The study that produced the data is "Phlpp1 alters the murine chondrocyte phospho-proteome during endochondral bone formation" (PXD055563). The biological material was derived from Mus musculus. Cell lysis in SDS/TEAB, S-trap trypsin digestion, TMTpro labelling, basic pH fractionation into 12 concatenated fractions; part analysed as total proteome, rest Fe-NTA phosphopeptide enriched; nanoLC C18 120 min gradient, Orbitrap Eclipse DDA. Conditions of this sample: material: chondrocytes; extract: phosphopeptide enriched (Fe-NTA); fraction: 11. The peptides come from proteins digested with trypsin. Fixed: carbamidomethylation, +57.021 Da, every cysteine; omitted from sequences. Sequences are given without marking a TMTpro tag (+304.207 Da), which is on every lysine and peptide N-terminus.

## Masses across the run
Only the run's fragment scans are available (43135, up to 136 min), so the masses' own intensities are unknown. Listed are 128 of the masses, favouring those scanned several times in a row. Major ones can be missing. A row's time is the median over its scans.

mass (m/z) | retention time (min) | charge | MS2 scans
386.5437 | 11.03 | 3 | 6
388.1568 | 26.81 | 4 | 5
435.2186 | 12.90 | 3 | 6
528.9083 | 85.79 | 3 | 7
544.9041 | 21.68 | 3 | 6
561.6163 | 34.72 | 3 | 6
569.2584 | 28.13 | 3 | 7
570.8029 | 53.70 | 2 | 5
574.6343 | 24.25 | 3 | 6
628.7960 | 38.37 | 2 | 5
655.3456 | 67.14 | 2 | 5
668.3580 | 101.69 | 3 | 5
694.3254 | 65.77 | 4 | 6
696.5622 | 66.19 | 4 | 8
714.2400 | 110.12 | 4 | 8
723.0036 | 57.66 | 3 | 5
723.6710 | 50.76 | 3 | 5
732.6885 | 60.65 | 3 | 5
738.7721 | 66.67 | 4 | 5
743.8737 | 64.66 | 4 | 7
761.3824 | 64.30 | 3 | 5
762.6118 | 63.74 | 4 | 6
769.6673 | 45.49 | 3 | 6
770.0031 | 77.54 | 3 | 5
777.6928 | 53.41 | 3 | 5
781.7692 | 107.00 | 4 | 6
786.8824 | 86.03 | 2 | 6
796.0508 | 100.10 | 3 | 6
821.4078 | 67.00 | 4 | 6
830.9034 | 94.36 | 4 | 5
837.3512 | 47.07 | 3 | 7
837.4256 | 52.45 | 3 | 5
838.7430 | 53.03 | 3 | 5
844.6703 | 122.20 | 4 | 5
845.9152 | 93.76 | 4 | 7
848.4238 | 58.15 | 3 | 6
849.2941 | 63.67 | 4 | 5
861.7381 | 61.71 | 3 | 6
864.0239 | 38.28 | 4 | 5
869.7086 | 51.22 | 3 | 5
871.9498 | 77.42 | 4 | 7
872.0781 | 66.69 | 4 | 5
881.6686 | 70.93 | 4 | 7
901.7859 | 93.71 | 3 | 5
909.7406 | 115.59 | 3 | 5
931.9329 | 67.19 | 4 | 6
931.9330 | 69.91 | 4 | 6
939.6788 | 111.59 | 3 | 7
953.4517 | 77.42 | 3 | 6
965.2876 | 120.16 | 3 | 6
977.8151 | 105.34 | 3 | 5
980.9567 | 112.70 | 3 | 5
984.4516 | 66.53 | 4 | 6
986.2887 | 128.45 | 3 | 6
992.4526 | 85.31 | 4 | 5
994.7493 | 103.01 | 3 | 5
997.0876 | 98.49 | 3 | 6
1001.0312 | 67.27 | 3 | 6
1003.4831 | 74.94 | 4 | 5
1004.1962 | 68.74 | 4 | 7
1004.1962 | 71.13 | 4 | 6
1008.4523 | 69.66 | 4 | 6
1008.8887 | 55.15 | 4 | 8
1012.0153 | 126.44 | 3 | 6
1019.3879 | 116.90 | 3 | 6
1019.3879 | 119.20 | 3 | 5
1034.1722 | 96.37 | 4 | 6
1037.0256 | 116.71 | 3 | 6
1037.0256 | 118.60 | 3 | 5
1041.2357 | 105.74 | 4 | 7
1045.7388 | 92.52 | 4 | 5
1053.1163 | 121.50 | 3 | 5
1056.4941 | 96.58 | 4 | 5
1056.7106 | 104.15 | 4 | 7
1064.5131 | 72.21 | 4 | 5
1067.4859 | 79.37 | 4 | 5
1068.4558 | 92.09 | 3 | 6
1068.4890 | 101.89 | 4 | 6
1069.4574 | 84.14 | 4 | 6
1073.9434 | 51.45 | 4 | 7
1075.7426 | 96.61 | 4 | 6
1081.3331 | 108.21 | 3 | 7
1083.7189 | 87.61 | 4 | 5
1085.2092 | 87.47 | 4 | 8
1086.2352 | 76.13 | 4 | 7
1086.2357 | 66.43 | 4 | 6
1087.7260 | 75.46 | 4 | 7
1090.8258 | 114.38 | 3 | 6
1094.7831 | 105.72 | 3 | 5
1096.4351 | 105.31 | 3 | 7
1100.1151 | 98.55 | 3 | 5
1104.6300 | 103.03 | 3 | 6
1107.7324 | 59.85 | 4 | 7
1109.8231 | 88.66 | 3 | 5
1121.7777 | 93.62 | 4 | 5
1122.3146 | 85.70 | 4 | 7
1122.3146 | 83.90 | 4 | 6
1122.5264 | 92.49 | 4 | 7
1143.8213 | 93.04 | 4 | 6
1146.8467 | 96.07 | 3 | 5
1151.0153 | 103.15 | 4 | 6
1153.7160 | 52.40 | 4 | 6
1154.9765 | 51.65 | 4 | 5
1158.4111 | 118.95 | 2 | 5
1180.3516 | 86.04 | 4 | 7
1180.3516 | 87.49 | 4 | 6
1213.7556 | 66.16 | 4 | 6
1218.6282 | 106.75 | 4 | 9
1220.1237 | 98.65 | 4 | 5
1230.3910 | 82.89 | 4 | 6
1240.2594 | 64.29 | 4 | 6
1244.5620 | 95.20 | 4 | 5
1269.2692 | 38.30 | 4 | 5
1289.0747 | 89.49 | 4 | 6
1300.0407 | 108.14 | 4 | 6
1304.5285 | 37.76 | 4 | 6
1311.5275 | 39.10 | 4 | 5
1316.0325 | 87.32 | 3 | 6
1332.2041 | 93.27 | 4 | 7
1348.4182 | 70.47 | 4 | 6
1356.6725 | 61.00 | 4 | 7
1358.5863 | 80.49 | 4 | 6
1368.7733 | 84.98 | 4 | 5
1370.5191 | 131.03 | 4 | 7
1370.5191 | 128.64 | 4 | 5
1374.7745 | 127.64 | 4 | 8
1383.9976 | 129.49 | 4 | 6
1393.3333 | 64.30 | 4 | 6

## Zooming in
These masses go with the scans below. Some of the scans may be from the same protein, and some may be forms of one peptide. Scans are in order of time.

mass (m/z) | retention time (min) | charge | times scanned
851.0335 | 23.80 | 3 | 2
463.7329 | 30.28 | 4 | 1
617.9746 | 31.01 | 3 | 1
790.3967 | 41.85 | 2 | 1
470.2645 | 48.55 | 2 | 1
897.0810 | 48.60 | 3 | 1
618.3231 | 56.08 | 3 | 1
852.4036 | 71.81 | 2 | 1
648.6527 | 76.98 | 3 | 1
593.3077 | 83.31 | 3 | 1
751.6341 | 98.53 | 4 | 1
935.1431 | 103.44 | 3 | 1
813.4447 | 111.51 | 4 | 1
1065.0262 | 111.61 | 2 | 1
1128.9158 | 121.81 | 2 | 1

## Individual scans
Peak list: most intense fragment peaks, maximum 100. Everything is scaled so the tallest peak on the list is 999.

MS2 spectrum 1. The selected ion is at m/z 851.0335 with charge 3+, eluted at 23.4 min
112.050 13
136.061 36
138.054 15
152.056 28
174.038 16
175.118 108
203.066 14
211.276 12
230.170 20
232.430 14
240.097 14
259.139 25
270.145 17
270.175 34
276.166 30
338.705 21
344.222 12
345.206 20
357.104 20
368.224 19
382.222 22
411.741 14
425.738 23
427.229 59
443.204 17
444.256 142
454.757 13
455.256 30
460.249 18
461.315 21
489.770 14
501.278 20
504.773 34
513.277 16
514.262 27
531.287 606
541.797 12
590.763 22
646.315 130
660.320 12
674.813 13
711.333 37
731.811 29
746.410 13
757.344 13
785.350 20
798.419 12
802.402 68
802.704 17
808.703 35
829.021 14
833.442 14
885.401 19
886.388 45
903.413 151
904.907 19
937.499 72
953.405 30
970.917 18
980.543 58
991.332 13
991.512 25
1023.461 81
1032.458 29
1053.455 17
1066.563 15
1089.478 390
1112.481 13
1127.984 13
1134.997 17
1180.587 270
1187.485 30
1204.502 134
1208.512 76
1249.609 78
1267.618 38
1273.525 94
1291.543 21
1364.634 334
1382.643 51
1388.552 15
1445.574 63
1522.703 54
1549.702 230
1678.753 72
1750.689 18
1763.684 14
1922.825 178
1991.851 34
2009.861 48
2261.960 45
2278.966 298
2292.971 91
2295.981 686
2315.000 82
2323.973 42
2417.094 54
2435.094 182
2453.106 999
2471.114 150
Proposed peptide: RQSSSSAGDS(+79.97)DGEQEDSPATR
Confidence in the match: high, 99%
Lower-ranked matches: none
From: N-alpha-acetyltransferase 38, NatC auxiliary subunit (Naa38, Q9D2U5)
Assigned peaks: 175.12 is y1, 203.07 is internal DS, 259.14 is y2-NH3, 270.15 is internal PAT, 276.17 is y2, 338.71 is b3^2+, 382.22 is b4^2+, 425.74 is b5^2+, 427.23 is y4-NH3, 443.20 is y8-H2O^2+, 444.26 is y4, 460.25 is b6-H2O^2+, 461.32 is b1, 504.77 is b7^2+, 513.28 is y5-H2O, 514.26 is y5-NH3, 531.29 is y5, 646.32 is y6, 711.33 is b12-H3PO4^2+, 731.81 is b11^2+, 746.41 is b4-NH3, 757.34 is y7-H2O, 833.44 is b5-NH3, 885.40 is y8-H2O, 886.39 is y8-NH3, 903.41 is y8, 937.50 is b6, 991.51 is b7-NH3, 1032.46 is y9, 1089.48 is y10, 1180.59 is b9, 1187.49 is y11-NH3, 1204.50 is y11, 1249.61 is b10-H3PO4, 1273.53 is y12-H3PO4, 1364.63 is b11-H3PO4, 1388.55 is y13-H3PO4, 1445.57 is b11-NH3, 1678.75 is b14-H3PO4, 1922.83 is b16-H3PO4, 2009.86 is b17-H3PO4

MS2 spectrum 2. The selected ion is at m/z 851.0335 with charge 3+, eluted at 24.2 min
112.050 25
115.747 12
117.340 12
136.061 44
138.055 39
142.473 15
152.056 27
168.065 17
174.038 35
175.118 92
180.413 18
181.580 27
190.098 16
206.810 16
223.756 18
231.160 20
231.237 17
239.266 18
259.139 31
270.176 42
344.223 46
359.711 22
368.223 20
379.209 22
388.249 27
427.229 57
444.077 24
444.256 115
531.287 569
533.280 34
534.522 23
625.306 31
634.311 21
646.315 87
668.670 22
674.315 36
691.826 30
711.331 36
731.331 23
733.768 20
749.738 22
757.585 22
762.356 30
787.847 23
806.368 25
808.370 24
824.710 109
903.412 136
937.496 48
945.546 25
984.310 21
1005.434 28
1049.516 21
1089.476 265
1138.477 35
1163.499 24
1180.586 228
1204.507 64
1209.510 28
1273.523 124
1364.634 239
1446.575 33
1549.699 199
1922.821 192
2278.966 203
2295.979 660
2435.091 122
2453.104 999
The same precursor as scan 1. The peaks in common include scan 1's b9, y1, y4, y5, y6, y8, y10 and y11.
Proposed peptide: RQSSSSAGDS(+79.97)DGEQEDSPATR
Confidence in the match: high, 99%
Lower-ranked matches: none
From: N-alpha-acetyltransferase 38, NatC auxiliary subunit (Naa38, Q9D2U5)
Assigned peaks: 175.12 is y1, 231.16 is b1^2+, 259.14 is y2-NH3, 427.23 is y4-NH3, 444.26 is y4, 531.29 is y5, 533.28 is b8^2+, 625.31 is b10-H3PO4^2+, 646.32 is y6, 711.33 is b12-H3PO4^2+, 903.41 is y8, 937.50 is b6, 1005.43 is b17-H3PO4^2+, 1089.48 is y10, 1138.48 is b19^2+, 1180.59 is b9, 1204.51 is y11, 1273.52 is y12-H3PO4, 1364.63 is b11-H3PO4, 1922.82 is b16-H3PO4, 2278.97 is b20-H3PO4

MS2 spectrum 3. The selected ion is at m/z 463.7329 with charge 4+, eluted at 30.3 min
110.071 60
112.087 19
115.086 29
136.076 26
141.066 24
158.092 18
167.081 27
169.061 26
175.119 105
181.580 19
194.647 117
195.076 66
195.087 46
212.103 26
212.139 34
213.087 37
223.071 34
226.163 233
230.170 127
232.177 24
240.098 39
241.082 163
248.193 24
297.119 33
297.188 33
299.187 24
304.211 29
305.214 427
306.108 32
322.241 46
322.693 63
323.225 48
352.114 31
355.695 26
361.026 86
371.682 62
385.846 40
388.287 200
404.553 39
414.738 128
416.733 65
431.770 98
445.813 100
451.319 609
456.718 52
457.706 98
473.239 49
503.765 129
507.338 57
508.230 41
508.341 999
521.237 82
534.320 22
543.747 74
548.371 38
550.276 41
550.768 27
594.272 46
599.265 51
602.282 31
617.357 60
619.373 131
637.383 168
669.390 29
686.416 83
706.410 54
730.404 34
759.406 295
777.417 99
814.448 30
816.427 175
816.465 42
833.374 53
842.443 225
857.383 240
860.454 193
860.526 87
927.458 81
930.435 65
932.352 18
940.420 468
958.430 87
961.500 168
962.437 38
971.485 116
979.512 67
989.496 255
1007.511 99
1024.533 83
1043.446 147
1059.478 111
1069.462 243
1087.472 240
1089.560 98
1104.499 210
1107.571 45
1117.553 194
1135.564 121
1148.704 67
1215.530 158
Proposed peptide: NRS(+79.97)DTEQEGK
Confidence in the match: high, 99%
Lower-ranked matches: none
From: THO complex subunit 5 homolog (Thoc5, Q8BKT7)
Assigned peaks: 112.09 is imm R-NH3, 226.16 is y1^2+, 305.21 is intact tag, 322.69 is b3-H3PO4^2+, 371.68 is b3^2+, 451.32 is y1, 508.34 is y2, 599.27 is b7-H2O^2+, 619.37 is y3-H2O, 637.38 is y3, 759.41 is b4-H3PO4, 857.38 is b4, 860.45 is b5-H3PO4, 930.44 is a5, 940.42 is b5-H2O, 958.43 is b5, 989.50 is b6-H3PO4, 1059.48 is a6, 1069.46 is b6-H2O, 1087.47 is b6, 1117.55 is b7-H3PO4, 1215.53 is b7

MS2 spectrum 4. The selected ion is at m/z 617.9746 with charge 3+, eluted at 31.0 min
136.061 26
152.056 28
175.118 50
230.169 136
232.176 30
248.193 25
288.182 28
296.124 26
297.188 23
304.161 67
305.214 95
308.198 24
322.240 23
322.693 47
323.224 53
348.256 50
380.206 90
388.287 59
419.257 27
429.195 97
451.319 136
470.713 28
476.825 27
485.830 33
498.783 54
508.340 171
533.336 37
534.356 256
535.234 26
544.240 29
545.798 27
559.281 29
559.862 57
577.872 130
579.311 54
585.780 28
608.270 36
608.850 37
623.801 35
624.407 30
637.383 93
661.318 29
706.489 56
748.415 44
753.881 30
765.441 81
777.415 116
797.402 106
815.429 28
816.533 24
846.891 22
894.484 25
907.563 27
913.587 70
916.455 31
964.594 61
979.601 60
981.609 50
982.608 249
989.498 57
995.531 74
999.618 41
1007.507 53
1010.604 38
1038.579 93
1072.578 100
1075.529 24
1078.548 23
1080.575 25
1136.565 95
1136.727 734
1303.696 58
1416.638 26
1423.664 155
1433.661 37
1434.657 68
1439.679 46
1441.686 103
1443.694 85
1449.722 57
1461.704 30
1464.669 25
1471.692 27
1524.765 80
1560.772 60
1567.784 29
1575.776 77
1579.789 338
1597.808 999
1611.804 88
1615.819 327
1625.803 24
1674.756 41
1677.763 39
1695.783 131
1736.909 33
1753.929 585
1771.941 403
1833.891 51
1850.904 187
The same neutral mass as scan 3, in a different charge state. The peaks in common include that scan's y1, y2 and y3.
Proposed peptide: NRS(+79.97)DTEQEGK
Confidence in the match: fairly high, 90%
Lower-ranked matches: none
From: THO complex subunit 5 homolog (Thoc5, Q8BKT7)
Assigned peaks: 288.18 is b2^2+, 305.21 is intact tag, 322.69 is b3-H3PO4^2+, 380.21 is b4-H3PO4^2+, 419.26 is b1, 429.20 is b4^2+, 451.32 is y1, 470.71 is b5-H2O^2+, 508.34 is y2, 535.23 is b6-H2O^2+, 544.24 is b6^2+, 559.28 is b7-H3PO4^2+, 608.27 is b7^2+, 623.80 is b8-H3PO4^2+, 637.38 is y3, 748.42 is y4-NH3, 765.44 is y4, 894.48 is y5, 989.50 is b6-H3PO4, 995.53 is y6, 1416.64 is y9-NH3, 1433.66 is y9

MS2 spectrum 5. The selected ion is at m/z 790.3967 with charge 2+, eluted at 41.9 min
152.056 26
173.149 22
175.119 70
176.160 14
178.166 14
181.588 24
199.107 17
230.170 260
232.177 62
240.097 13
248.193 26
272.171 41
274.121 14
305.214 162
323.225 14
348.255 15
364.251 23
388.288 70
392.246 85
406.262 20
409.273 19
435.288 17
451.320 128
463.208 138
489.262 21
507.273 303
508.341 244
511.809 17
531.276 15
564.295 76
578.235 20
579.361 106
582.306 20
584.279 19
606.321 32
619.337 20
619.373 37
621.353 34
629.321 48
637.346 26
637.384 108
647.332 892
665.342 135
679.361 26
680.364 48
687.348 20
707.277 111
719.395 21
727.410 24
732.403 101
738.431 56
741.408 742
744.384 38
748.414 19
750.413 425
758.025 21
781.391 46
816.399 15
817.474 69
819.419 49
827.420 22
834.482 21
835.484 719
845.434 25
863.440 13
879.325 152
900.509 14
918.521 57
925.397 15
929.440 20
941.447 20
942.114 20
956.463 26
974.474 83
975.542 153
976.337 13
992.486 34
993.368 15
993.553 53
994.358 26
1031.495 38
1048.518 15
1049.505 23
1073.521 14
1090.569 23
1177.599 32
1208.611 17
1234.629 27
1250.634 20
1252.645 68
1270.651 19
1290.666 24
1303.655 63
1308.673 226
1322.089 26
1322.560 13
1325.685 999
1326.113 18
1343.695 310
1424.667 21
Proposed peptide: SDGT(+79.97)PTEGK
Confidence in the match: high, 99%
Lower-ranked matches: none
From: THO complex subunit 5 homolog (Thoc5, Q8BKT7)
Assigned peaks: 199.11 is internal PT, 305.21 is intact tag, 364.25 is a1, 392.25 is b1, 451.32 is y1, 489.26 is b2-H2O, 507.27 is b2, 508.34 is y2, 564.30 is b3, 619.37 is y3-H2O, 637.38 is y3, 647.33 is b4-H3PO4, 738.43 is y4, 741.41 is parent-H3PO4^2+, 744.38 is b5-H3PO4, 781.39 is parent-H2O^2+, 817.47 is y5-H2O, 835.48 is y5, 845.43 is b6-H3PO4, 918.52 is y6-H3PO4, 925.40 is b6-H2O, 974.47 is b7-H3PO4, 975.54 is y7-H3PO4, 1031.50 is b8-H3PO4, 1073.52 is y7, 1090.57 is y8-H3PO4

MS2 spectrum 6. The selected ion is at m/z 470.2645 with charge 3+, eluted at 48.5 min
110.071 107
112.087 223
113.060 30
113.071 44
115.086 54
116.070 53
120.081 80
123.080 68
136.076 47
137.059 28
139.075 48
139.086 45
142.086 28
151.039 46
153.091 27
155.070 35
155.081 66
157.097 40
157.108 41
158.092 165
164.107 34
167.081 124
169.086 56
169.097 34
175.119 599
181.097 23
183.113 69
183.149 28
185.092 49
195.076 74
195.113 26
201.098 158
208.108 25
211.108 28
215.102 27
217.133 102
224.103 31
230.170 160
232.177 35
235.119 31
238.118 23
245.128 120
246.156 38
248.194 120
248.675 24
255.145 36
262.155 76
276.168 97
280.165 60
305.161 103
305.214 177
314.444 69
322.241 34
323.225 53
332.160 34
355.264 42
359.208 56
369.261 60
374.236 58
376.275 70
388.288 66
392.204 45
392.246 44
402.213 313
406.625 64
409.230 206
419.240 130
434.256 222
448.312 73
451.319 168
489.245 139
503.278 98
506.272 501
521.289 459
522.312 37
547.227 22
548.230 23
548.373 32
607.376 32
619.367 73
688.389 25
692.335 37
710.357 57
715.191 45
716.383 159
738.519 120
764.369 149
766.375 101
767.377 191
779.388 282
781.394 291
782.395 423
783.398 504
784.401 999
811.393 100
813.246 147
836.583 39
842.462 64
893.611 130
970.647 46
Proposed peptide: SENELILMR
Confidence in the match: fairly high, 95%
Lower-ranked matches: none
From: RUN and FYVE domain-containing protein 2 (Rufy2, Q8R4C2)
Assigned peaks: 112.09 is imm R-NH3, 157.11 is y1-H2O, 158.09 is y1-NH3, 175.12 is y1, 305.21 is intact tag, 392.25 is b1, 402.21 is y3-NH3, 419.24 is y3, 503.28 is b2-H2O, 521.29 is b2, 764.37 is b4

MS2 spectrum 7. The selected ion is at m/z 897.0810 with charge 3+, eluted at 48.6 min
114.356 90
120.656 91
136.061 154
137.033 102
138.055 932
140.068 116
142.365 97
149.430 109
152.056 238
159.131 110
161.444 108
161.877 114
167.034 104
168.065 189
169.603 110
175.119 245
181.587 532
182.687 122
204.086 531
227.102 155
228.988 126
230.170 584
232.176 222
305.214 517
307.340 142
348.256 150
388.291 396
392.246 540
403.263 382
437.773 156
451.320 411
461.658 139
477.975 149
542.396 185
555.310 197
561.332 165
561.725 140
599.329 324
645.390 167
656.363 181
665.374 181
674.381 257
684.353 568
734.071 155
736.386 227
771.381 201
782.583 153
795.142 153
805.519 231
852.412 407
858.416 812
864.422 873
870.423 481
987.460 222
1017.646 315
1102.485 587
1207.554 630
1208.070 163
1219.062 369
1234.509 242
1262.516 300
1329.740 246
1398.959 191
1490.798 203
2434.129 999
Proposed peptide: SYESSEDCPEAASS(+79.97)PTRK
Confidence in the match: fairly high, 95%
Lower-ranked matches: none
From: RNA demethylase ALKBH5 (Alkbh5, Q3TSG4)
Assigned peaks: 305.21 is intact tag, 392.25 is b1, 403.26 is y4^2+, 437.77 is y5-H3PO4^2+, 451.32 is y1, 555.31 is b2, 656.36 is a3, 665.37 is y10-H3PO4^2+, 684.35 is b3, 771.38 is b4, 805.52 is y4, 858.42 is b5, 864.42 is parent-H3PO4^3+, 987.46 is b6, 1102.49 is b7, 1262.52 is b8, 1329.74 is y10-H3PO4

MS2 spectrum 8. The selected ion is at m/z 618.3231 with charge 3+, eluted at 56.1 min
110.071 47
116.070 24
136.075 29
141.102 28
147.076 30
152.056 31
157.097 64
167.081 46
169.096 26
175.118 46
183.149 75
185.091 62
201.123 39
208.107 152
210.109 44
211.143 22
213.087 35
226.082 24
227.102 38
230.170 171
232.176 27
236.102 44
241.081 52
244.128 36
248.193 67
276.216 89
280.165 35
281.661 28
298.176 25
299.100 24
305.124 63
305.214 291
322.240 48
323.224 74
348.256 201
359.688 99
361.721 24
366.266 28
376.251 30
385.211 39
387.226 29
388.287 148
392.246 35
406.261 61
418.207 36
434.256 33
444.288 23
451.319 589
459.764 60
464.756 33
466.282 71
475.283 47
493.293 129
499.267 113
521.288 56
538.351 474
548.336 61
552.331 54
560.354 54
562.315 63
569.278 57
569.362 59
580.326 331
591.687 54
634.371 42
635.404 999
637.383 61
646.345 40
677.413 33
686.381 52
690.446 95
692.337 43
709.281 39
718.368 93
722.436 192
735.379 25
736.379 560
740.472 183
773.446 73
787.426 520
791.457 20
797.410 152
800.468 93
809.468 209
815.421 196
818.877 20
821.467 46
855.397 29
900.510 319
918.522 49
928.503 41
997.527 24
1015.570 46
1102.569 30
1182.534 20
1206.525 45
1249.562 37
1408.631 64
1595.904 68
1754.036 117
Proposed peptide: TSSSS(+79.97)PLSSPSK
Confidence in the match: fairly high, 85%
Lower-ranked matches: TSSS(+79.97)SPLSSPSK - very low, 15%
The site of the modification is ambiguous.
From: Testis-expressed protein 2 (Tex2, Q6ZPJ0)
Assigned peaks, assuming the first: 280.17 is internal PLS-H2O, 298.18 is internal PLS, 305.21 is intact tag, 361.72 is y4^2+, 406.26 is b1, 451.32 is y1, 475.28 is b2-H2O, 493.29 is b2, 538.35 is y2, 552.33 is a3, 562.32 is b3-H2O, 580.33 is b3, 635.40 is y3, 722.44 is y4, 736.38 is b5-H3PO4, 791.46 is y5-H2O, 809.47 is y5

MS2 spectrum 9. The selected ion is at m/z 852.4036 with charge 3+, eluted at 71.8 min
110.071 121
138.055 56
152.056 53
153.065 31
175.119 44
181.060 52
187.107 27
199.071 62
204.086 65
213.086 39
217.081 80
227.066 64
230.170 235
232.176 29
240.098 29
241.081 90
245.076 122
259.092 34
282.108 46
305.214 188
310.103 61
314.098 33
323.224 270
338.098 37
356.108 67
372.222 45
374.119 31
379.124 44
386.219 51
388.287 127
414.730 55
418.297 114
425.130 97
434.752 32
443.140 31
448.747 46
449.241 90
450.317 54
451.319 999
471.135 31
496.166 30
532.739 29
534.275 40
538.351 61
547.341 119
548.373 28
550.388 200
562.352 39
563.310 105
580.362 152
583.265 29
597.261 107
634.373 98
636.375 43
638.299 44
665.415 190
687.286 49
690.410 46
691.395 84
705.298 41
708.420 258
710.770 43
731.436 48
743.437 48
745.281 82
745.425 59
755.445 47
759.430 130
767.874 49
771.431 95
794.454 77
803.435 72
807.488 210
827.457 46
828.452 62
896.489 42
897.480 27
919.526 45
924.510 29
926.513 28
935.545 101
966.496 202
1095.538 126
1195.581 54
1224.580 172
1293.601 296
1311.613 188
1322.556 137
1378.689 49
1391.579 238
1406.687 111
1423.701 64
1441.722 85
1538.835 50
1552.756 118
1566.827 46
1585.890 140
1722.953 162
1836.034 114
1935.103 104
Proposed peptide: LESHGS(+79.97)S(+79.97)EESLQVQEK
Confidence in the match: high, 99%
Lower-ranked matches: none
From: Versican core protein (Vcan, E9PYH0)
Assigned peaks: 110.07 is imm H, 305.21 is intact tag, 386.22 is b4^2+, 414.73 is b5^2+, 418.30 is b1, 449.24 is b6-H3PO4^2+, 451.32 is y1, 532.74 is b7-H3PO4^2+, 547.34 is b2, 562.35 is y2-H2O, 580.36 is y2, 597.26 is b8-H3PO4^2+, 634.37 is b3, 690.41 is y3-H2O, 691.40 is y3-NH3, 705.30 is b10-H3PO4^2+, 708.42 is y3, 710.77 is b9^2+, 743.44 is a4, 745.28 is b10-H2O^2+, 771.43 is b4, 807.49 is y4, 828.45 is b5, 897.48 is b6-H3PO4, 935.55 is y5, 1322.56 is b9-H3PO4

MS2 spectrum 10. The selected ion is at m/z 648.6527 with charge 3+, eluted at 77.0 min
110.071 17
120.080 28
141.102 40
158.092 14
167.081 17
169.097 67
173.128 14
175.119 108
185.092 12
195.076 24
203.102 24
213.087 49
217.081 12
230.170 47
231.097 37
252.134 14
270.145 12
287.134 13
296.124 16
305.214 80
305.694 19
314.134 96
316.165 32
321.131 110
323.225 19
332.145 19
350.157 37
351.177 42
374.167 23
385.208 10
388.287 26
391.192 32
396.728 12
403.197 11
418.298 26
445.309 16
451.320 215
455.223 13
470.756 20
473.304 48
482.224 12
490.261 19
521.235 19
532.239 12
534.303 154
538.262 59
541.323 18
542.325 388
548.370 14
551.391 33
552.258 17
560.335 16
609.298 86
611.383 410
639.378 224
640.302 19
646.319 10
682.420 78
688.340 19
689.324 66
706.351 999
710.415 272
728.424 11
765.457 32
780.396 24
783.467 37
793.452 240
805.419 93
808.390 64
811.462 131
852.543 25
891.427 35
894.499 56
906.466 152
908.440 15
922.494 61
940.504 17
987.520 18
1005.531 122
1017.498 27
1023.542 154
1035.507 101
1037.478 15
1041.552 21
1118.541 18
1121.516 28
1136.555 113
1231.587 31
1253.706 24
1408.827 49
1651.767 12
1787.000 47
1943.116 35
Proposed peptide: PAS(+79.97)PATETVPAFSER
Confidence in the match: high, 99%
Lower-ranked matches: none
From: Staphylococcal nuclease domain-containing protein 1 (Snd1, Q78PY7)
Assigned peaks: 120.08 is imm F, 141.10 is internal PA-CO, 158.09 is y1-NH3, 169.10 is internal PA, 175.12 is y1, 203.10 is internal TE-CO, 213.09 is internal TE-H2O, 217.08 is internal SE, 231.10 is internal TE, 252.13 is internal PAT-H2O, 270.15 is internal PAT, 287.13 is y2-NH3, 305.21 is intact tag, 314.13 is internal TET-H2O, 316.17 is internal PAF, 332.15 is internal TET, 374.17 is y3-NH3, 391.19 is y3, 403.20 is internal PAFS, 445.31 is a2, 473.30 is b2, 521.24 is y4-NH3, 532.24 is internal PAFSE, 538.26 is y4, 542.33 is b3-H3PO4, 609.30 is y5, 639.38 is b4-H3PO4, 640.30 is b3, 688.34 is y6-H2O, 689.32 is y6-NH3, 706.35 is y6, 710.42 is b5-H3PO4, 780.40 is a5, 805.42 is y7, 808.39 is b5, 811.46 is b6-H3PO4, 891.43 is b6-H2O, 906.47 is y8, 940.50 is b7-H3PO4, 1017.50 is y9-H2O, 1035.51 is y9, 1041.55 is b8-H3PO4, 1118.54 is y10-H2O, 1121.52 is b8-H2O, 1136.56 is y10

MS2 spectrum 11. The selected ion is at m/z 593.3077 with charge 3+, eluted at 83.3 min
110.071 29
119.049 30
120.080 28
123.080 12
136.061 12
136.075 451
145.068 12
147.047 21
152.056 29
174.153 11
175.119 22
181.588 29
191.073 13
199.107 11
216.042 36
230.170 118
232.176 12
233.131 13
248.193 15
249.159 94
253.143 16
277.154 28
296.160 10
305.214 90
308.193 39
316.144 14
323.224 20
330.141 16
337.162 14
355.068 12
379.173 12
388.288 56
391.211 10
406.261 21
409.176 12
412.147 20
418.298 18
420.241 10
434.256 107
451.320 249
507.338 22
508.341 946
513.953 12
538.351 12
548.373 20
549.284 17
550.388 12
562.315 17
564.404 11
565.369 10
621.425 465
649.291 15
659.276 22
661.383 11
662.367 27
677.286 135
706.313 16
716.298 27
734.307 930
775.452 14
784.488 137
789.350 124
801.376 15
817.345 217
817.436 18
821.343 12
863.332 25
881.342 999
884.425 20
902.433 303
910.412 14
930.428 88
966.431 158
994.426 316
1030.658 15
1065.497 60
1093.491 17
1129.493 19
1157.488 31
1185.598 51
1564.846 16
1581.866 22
Proposed peptide: EY(+79.97)GM(+15.99)IYLGK
Confidence in the match: high, 99%
Lower-ranked matches: none
From: Staphylococcal nuclease domain-containing protein 1 (Snd1, Q78PY7)
Assigned peaks: 136.08 is imm Y, 216.04 is imm Y(ph), 249.16 is internal IY-CO, 277.15 is internal IY, 305.21 is intact tag, 406.26 is a1, 434.26 is b1, 451.32 is y1, 508.34 is y2, 621.43 is y3, 649.29 is a2, 659.28 is b2-H2O, 677.29 is b2, 706.31 is a3, 716.30 is b3-H2O, 734.31 is b3, 784.49 is y4, 817.35 is b4-CH4SO, 863.33 is b4-H2O, 881.34 is b4, 930.43 is b5-CH4SO, 966.43 is a5, 994.43 is b5, 1093.49 is b6-CH4SO, 1129.49 is a6, 1157.49 is b6

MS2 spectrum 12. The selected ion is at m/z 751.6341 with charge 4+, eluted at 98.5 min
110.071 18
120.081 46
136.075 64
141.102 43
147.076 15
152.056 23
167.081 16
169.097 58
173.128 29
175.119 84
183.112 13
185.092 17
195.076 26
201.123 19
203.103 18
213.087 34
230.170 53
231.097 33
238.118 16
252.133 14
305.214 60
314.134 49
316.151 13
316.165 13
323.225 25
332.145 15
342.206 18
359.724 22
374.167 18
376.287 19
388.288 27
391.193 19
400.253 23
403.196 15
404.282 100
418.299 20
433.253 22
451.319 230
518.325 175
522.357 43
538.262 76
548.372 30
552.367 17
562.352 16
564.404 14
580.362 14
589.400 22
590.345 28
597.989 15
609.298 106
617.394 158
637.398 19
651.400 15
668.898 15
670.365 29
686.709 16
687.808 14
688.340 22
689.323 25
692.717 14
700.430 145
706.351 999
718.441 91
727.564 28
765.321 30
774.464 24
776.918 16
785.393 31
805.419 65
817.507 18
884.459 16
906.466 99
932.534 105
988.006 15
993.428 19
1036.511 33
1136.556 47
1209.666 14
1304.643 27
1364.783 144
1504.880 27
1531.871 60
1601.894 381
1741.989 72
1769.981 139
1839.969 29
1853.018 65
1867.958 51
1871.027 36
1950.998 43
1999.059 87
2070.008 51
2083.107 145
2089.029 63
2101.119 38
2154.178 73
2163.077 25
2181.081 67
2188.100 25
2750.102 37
Against scan 10, this peptide measures about 1059.57 Da heavier. Shared peaks include that scan's y1, y3, y4, y5, y6, y7, y8 and y10. Moved by the same mass: that scan's b5 to 1867.96 (b14 here).
Proposed peptide: VNVTVDYIRPAS(+79.97)PATETVPAFSER
Confidence in the match: high, 99%
Lower-ranked matches: none
From: Staphylococcal nuclease domain-containing protein 1 (Snd1, Q78PY7)
Assigned peaks: 120.08 is imm F, 136.08 is imm Y, 141.10 is internal PA-CO, 169.10 is internal PA, 173.13 is internal VT-CO, 175.12 is y1, 183.11 is internal VT-H2O, 201.12 is internal VT, 203.10 is internal TE-CO, 213.09 is internal TE-H2O, 231.10 is internal TE, 305.21 is intact tag, 314.13 is internal TET-H2O, 316.15 is internal TVD, 316.17 is internal PAF, 332.15 is internal TET, 374.17 is y3-NH3, 376.29 is a1, 391.19 is y3, 403.20 is internal PAFS, 404.28 is b1, 433.25 is internal YIR, 518.33 is b2, 538.26 is y4, 589.40 is a3, 609.30 is y5, 617.39 is b3, 688.34 is y6-H2O, 689.32 is y6-NH3, 700.43 is b4-H2O, 706.35 is y6, 718.44 is b4, 805.42 is y7, 817.51 is b5, 906.47 is y8, 932.53 is b6, 1136.56 is y10, 1304.64 is y12, 1364.78 is b9, 1601.89 is b12-H3PO4, 1769.98 is b14-H3PO4, 1839.97 is a14, 1867.96 is b14, 1871.03 is b15-H3PO4, 1951.00 is b15-H2O, 2089.03 is y19-H3PO4, 2101.12 is b17-H3PO4, 2181.08 is b17-H2O, 2188.10 is y20-H3PO4

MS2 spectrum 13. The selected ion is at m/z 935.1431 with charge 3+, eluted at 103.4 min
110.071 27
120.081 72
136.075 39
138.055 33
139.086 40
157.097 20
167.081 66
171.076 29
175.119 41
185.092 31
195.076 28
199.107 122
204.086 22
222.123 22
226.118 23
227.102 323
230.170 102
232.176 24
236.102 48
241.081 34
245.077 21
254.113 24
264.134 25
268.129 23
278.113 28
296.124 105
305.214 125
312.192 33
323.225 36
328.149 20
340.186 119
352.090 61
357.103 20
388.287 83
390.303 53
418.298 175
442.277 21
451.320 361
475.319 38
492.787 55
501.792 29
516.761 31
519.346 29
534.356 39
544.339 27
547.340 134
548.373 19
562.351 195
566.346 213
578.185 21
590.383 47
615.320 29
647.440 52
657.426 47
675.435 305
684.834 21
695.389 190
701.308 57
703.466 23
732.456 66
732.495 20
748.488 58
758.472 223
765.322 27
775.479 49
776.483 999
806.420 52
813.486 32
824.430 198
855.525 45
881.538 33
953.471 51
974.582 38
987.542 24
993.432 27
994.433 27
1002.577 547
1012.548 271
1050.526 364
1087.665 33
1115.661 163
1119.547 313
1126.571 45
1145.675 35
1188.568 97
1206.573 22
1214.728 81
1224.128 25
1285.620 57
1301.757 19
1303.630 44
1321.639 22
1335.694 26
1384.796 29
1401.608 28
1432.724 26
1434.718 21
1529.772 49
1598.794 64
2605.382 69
Proposed peptide: LGSLTPEIVSTPSS(+79.97)PEEEDK
Confidence in the match: fairly high, 85%
Lower-ranked matches: LGSLTPEIVSTPS(+79.97)SPEEEDK - very low, 15%
The site of the modification is ambiguous.
From: UBX domain-containing protein 2B (Ubxn2b, Q0KL01)
Assigned peaks, assuming the first: 157.10 is internal PS-CO, 167.08 is internal PS-H2O, 185.09 is internal PS, 199.11 is internal TP, 227.10 is internal PE, 245.08 is internal ED, 305.21 is intact tag, 312.19 is internal LTP, 328.15 is internal TPE, 340.19 is internal PEI, 352.09 is internal PSS(+79.97), 390.30 is a1, 418.30 is b1, 451.32 is y1, 475.32 is b2, 516.76 is y6-H2O^2+, 534.36 is a3, 544.34 is b3-H2O, 562.35 is b3, 566.35 is y2, 578.19 is internal PSS(+79.97)PE, 647.44 is a4, 657.43 is b4-H2O, 675.44 is b4, 695.39 is y3, 701.31 is y9^2+, 748.49 is a5, 758.47 is b5-H2O, 776.48 is b5, 806.42 is y4-H2O, 824.43 is y4, 855.53 is b6-H2O, 953.47 is y5, 974.58 is a7, 1002.58 is b7, 1050.53 is y6, 1087.67 is a8, 1115.66 is b8, 1119.55 is y7-H3PO4, 1206.57 is y8-H3PO4, 1214.73 is b9, 1301.76 is b10, 1303.63 is y9-H3PO4, 1384.80 is b11-H2O, 1401.61 is y9

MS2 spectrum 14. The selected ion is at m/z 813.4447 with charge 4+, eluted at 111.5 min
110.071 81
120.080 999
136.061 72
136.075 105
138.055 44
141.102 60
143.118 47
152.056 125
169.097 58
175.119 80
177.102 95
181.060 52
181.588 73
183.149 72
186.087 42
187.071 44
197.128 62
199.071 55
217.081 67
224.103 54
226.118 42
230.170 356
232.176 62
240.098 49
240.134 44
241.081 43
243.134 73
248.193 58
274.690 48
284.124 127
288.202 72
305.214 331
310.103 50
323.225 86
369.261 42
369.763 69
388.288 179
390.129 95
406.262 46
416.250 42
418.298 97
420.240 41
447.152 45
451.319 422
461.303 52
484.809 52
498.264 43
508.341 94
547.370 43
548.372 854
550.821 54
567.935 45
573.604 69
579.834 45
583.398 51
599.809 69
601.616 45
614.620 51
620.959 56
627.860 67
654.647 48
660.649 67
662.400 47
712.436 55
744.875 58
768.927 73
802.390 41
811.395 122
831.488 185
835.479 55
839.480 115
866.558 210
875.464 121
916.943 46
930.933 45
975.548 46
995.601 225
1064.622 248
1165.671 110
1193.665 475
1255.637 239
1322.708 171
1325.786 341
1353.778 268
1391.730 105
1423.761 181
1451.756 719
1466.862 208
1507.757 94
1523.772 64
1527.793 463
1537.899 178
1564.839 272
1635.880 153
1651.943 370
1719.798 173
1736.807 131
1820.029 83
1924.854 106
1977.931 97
Proposed peptide: IARLSS(+79.97)GEGPVLANVSELELPADPK
Confidence in the match: low, 60%
Lower-ranked matches: IARLS(+79.97)SGEGPVLANVSELELPADPK - low, 40%
The site of the modification is ambiguous.
From: Fibroblast growth factor receptor 3 (Fgfr3, Q61851)
Assigned peaks, assuming the first: 274.69 is y2^2+, 284.12 is internal EGP, 305.21 is intact tag, 323.23 is b3^2+, 416.25 is y5^2+, 418.30 is b1, 451.32 is y1, 498.26 is b6-NH3^2+, 548.37 is y2, 550.82 is b8-H3PO4^2+, 599.81 is b8^2+, 627.86 is b10-H3PO4^2+, 831.49 is y5, 875.46 is b14^2+, 1255.64 is b9, 1353.78 is b11-H3PO4, 1391.73 is b24-H2O^2+, 1423.76 is a11, 1451.76 is b11, 1466.86 is b12-H3PO4, 1537.90 is b13-H3PO4, 1564.84 is b12, 1635.88 is b13, 1651.94 is b14-H3PO4

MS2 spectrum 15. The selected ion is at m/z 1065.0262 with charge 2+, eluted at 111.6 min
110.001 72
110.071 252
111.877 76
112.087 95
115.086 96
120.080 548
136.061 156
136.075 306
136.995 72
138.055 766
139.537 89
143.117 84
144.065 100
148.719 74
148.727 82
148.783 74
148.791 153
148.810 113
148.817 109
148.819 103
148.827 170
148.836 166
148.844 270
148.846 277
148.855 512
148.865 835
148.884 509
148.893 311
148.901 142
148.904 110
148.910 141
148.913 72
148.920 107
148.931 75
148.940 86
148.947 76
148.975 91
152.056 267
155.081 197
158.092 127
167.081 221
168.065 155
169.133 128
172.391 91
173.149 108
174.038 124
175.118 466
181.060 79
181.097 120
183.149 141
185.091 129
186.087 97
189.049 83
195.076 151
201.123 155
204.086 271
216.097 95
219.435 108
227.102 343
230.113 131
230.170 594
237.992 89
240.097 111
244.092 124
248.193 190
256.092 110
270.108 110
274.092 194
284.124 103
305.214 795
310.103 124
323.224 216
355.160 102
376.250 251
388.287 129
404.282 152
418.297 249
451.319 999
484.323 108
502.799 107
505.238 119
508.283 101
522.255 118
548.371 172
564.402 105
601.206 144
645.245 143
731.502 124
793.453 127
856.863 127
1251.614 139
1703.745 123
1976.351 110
Proposed peptide: unknown

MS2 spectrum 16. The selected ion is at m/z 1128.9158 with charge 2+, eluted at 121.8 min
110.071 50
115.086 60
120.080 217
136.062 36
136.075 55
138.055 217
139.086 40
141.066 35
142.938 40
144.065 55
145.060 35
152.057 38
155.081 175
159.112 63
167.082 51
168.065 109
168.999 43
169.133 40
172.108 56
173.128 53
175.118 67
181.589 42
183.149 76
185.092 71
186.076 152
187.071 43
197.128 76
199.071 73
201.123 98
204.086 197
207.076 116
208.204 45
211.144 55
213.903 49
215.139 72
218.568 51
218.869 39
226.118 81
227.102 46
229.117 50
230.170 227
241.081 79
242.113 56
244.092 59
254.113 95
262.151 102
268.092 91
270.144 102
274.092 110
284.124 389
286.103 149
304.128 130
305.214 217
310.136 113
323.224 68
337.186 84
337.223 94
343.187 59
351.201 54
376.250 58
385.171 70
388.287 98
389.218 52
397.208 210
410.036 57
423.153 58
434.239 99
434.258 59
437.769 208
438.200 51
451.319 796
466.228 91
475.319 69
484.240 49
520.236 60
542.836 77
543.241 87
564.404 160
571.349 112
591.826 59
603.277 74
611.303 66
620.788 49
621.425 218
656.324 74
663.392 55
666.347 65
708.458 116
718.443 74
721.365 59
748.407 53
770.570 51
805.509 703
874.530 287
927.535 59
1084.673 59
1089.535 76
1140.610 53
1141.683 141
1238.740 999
Proposed peptide: unassigned

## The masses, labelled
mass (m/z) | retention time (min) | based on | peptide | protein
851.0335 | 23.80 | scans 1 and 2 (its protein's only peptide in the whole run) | RQSSSSAGDS(+79.97)DGEQEDSPATR | Naa38 (rests on one peptide)
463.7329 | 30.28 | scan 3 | NRS(+79.97)DTEQEGK | Thoc5
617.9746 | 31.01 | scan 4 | NRS(+79.97)DTEQEGK | Thoc5
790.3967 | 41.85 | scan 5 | SDGT(+79.97)PTEGK | Thoc5
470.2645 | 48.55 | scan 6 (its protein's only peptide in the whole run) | SENELILMR | Rufy2 (rests on one peptide)
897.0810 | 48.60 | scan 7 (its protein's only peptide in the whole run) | SYESSEDCPEAASS(+79.97)PTRK | Alkbh5 (rests on one peptide)
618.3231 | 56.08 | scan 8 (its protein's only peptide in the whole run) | TSSSS(+79.97)PLSSPSK (site uncertain) | Tex2 (rests on one peptide)
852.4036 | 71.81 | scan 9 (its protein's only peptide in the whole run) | LESHGS(+79.97)S(+79.97)EESLQVQEK | Vcan (rests on one peptide)
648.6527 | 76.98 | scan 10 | PAS(+79.97)PATETVPAFSER | Snd1
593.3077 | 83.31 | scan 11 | EY(+79.97)GM(+15.99)IYLGK | Snd1
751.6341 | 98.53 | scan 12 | VNVTVDYIRPAS(+79.97)PATETVPAFSER | Snd1
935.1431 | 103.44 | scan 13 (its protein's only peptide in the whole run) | LGSLTPEIVSTPSS(+79.97)PEEEDK (site uncertain) | Ubxn2b (rests on one peptide)
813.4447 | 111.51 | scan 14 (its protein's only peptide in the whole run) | IARLSS(+79.97)GEGPVLANVSELELPADPK (site uncertain) | Fgfr3 (rests on one peptide)
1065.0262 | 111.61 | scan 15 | not assigned | -
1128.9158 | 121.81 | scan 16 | not assigned | -

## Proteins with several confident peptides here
- Scans 3, 4 and 5: 2 peptides of THO complex subunit 5 homolog (Thoc5, Q8BKT7). These scans cover residues 16-24 and 26-35 of its 683 residues.
- Scans 10, 11 and 12: 3 peptides of Staphylococcal nuclease domain-containing protein 1 (Snd1, Q78PY7). These scans cover residues 108-116 and 415-438 of its 910 residues.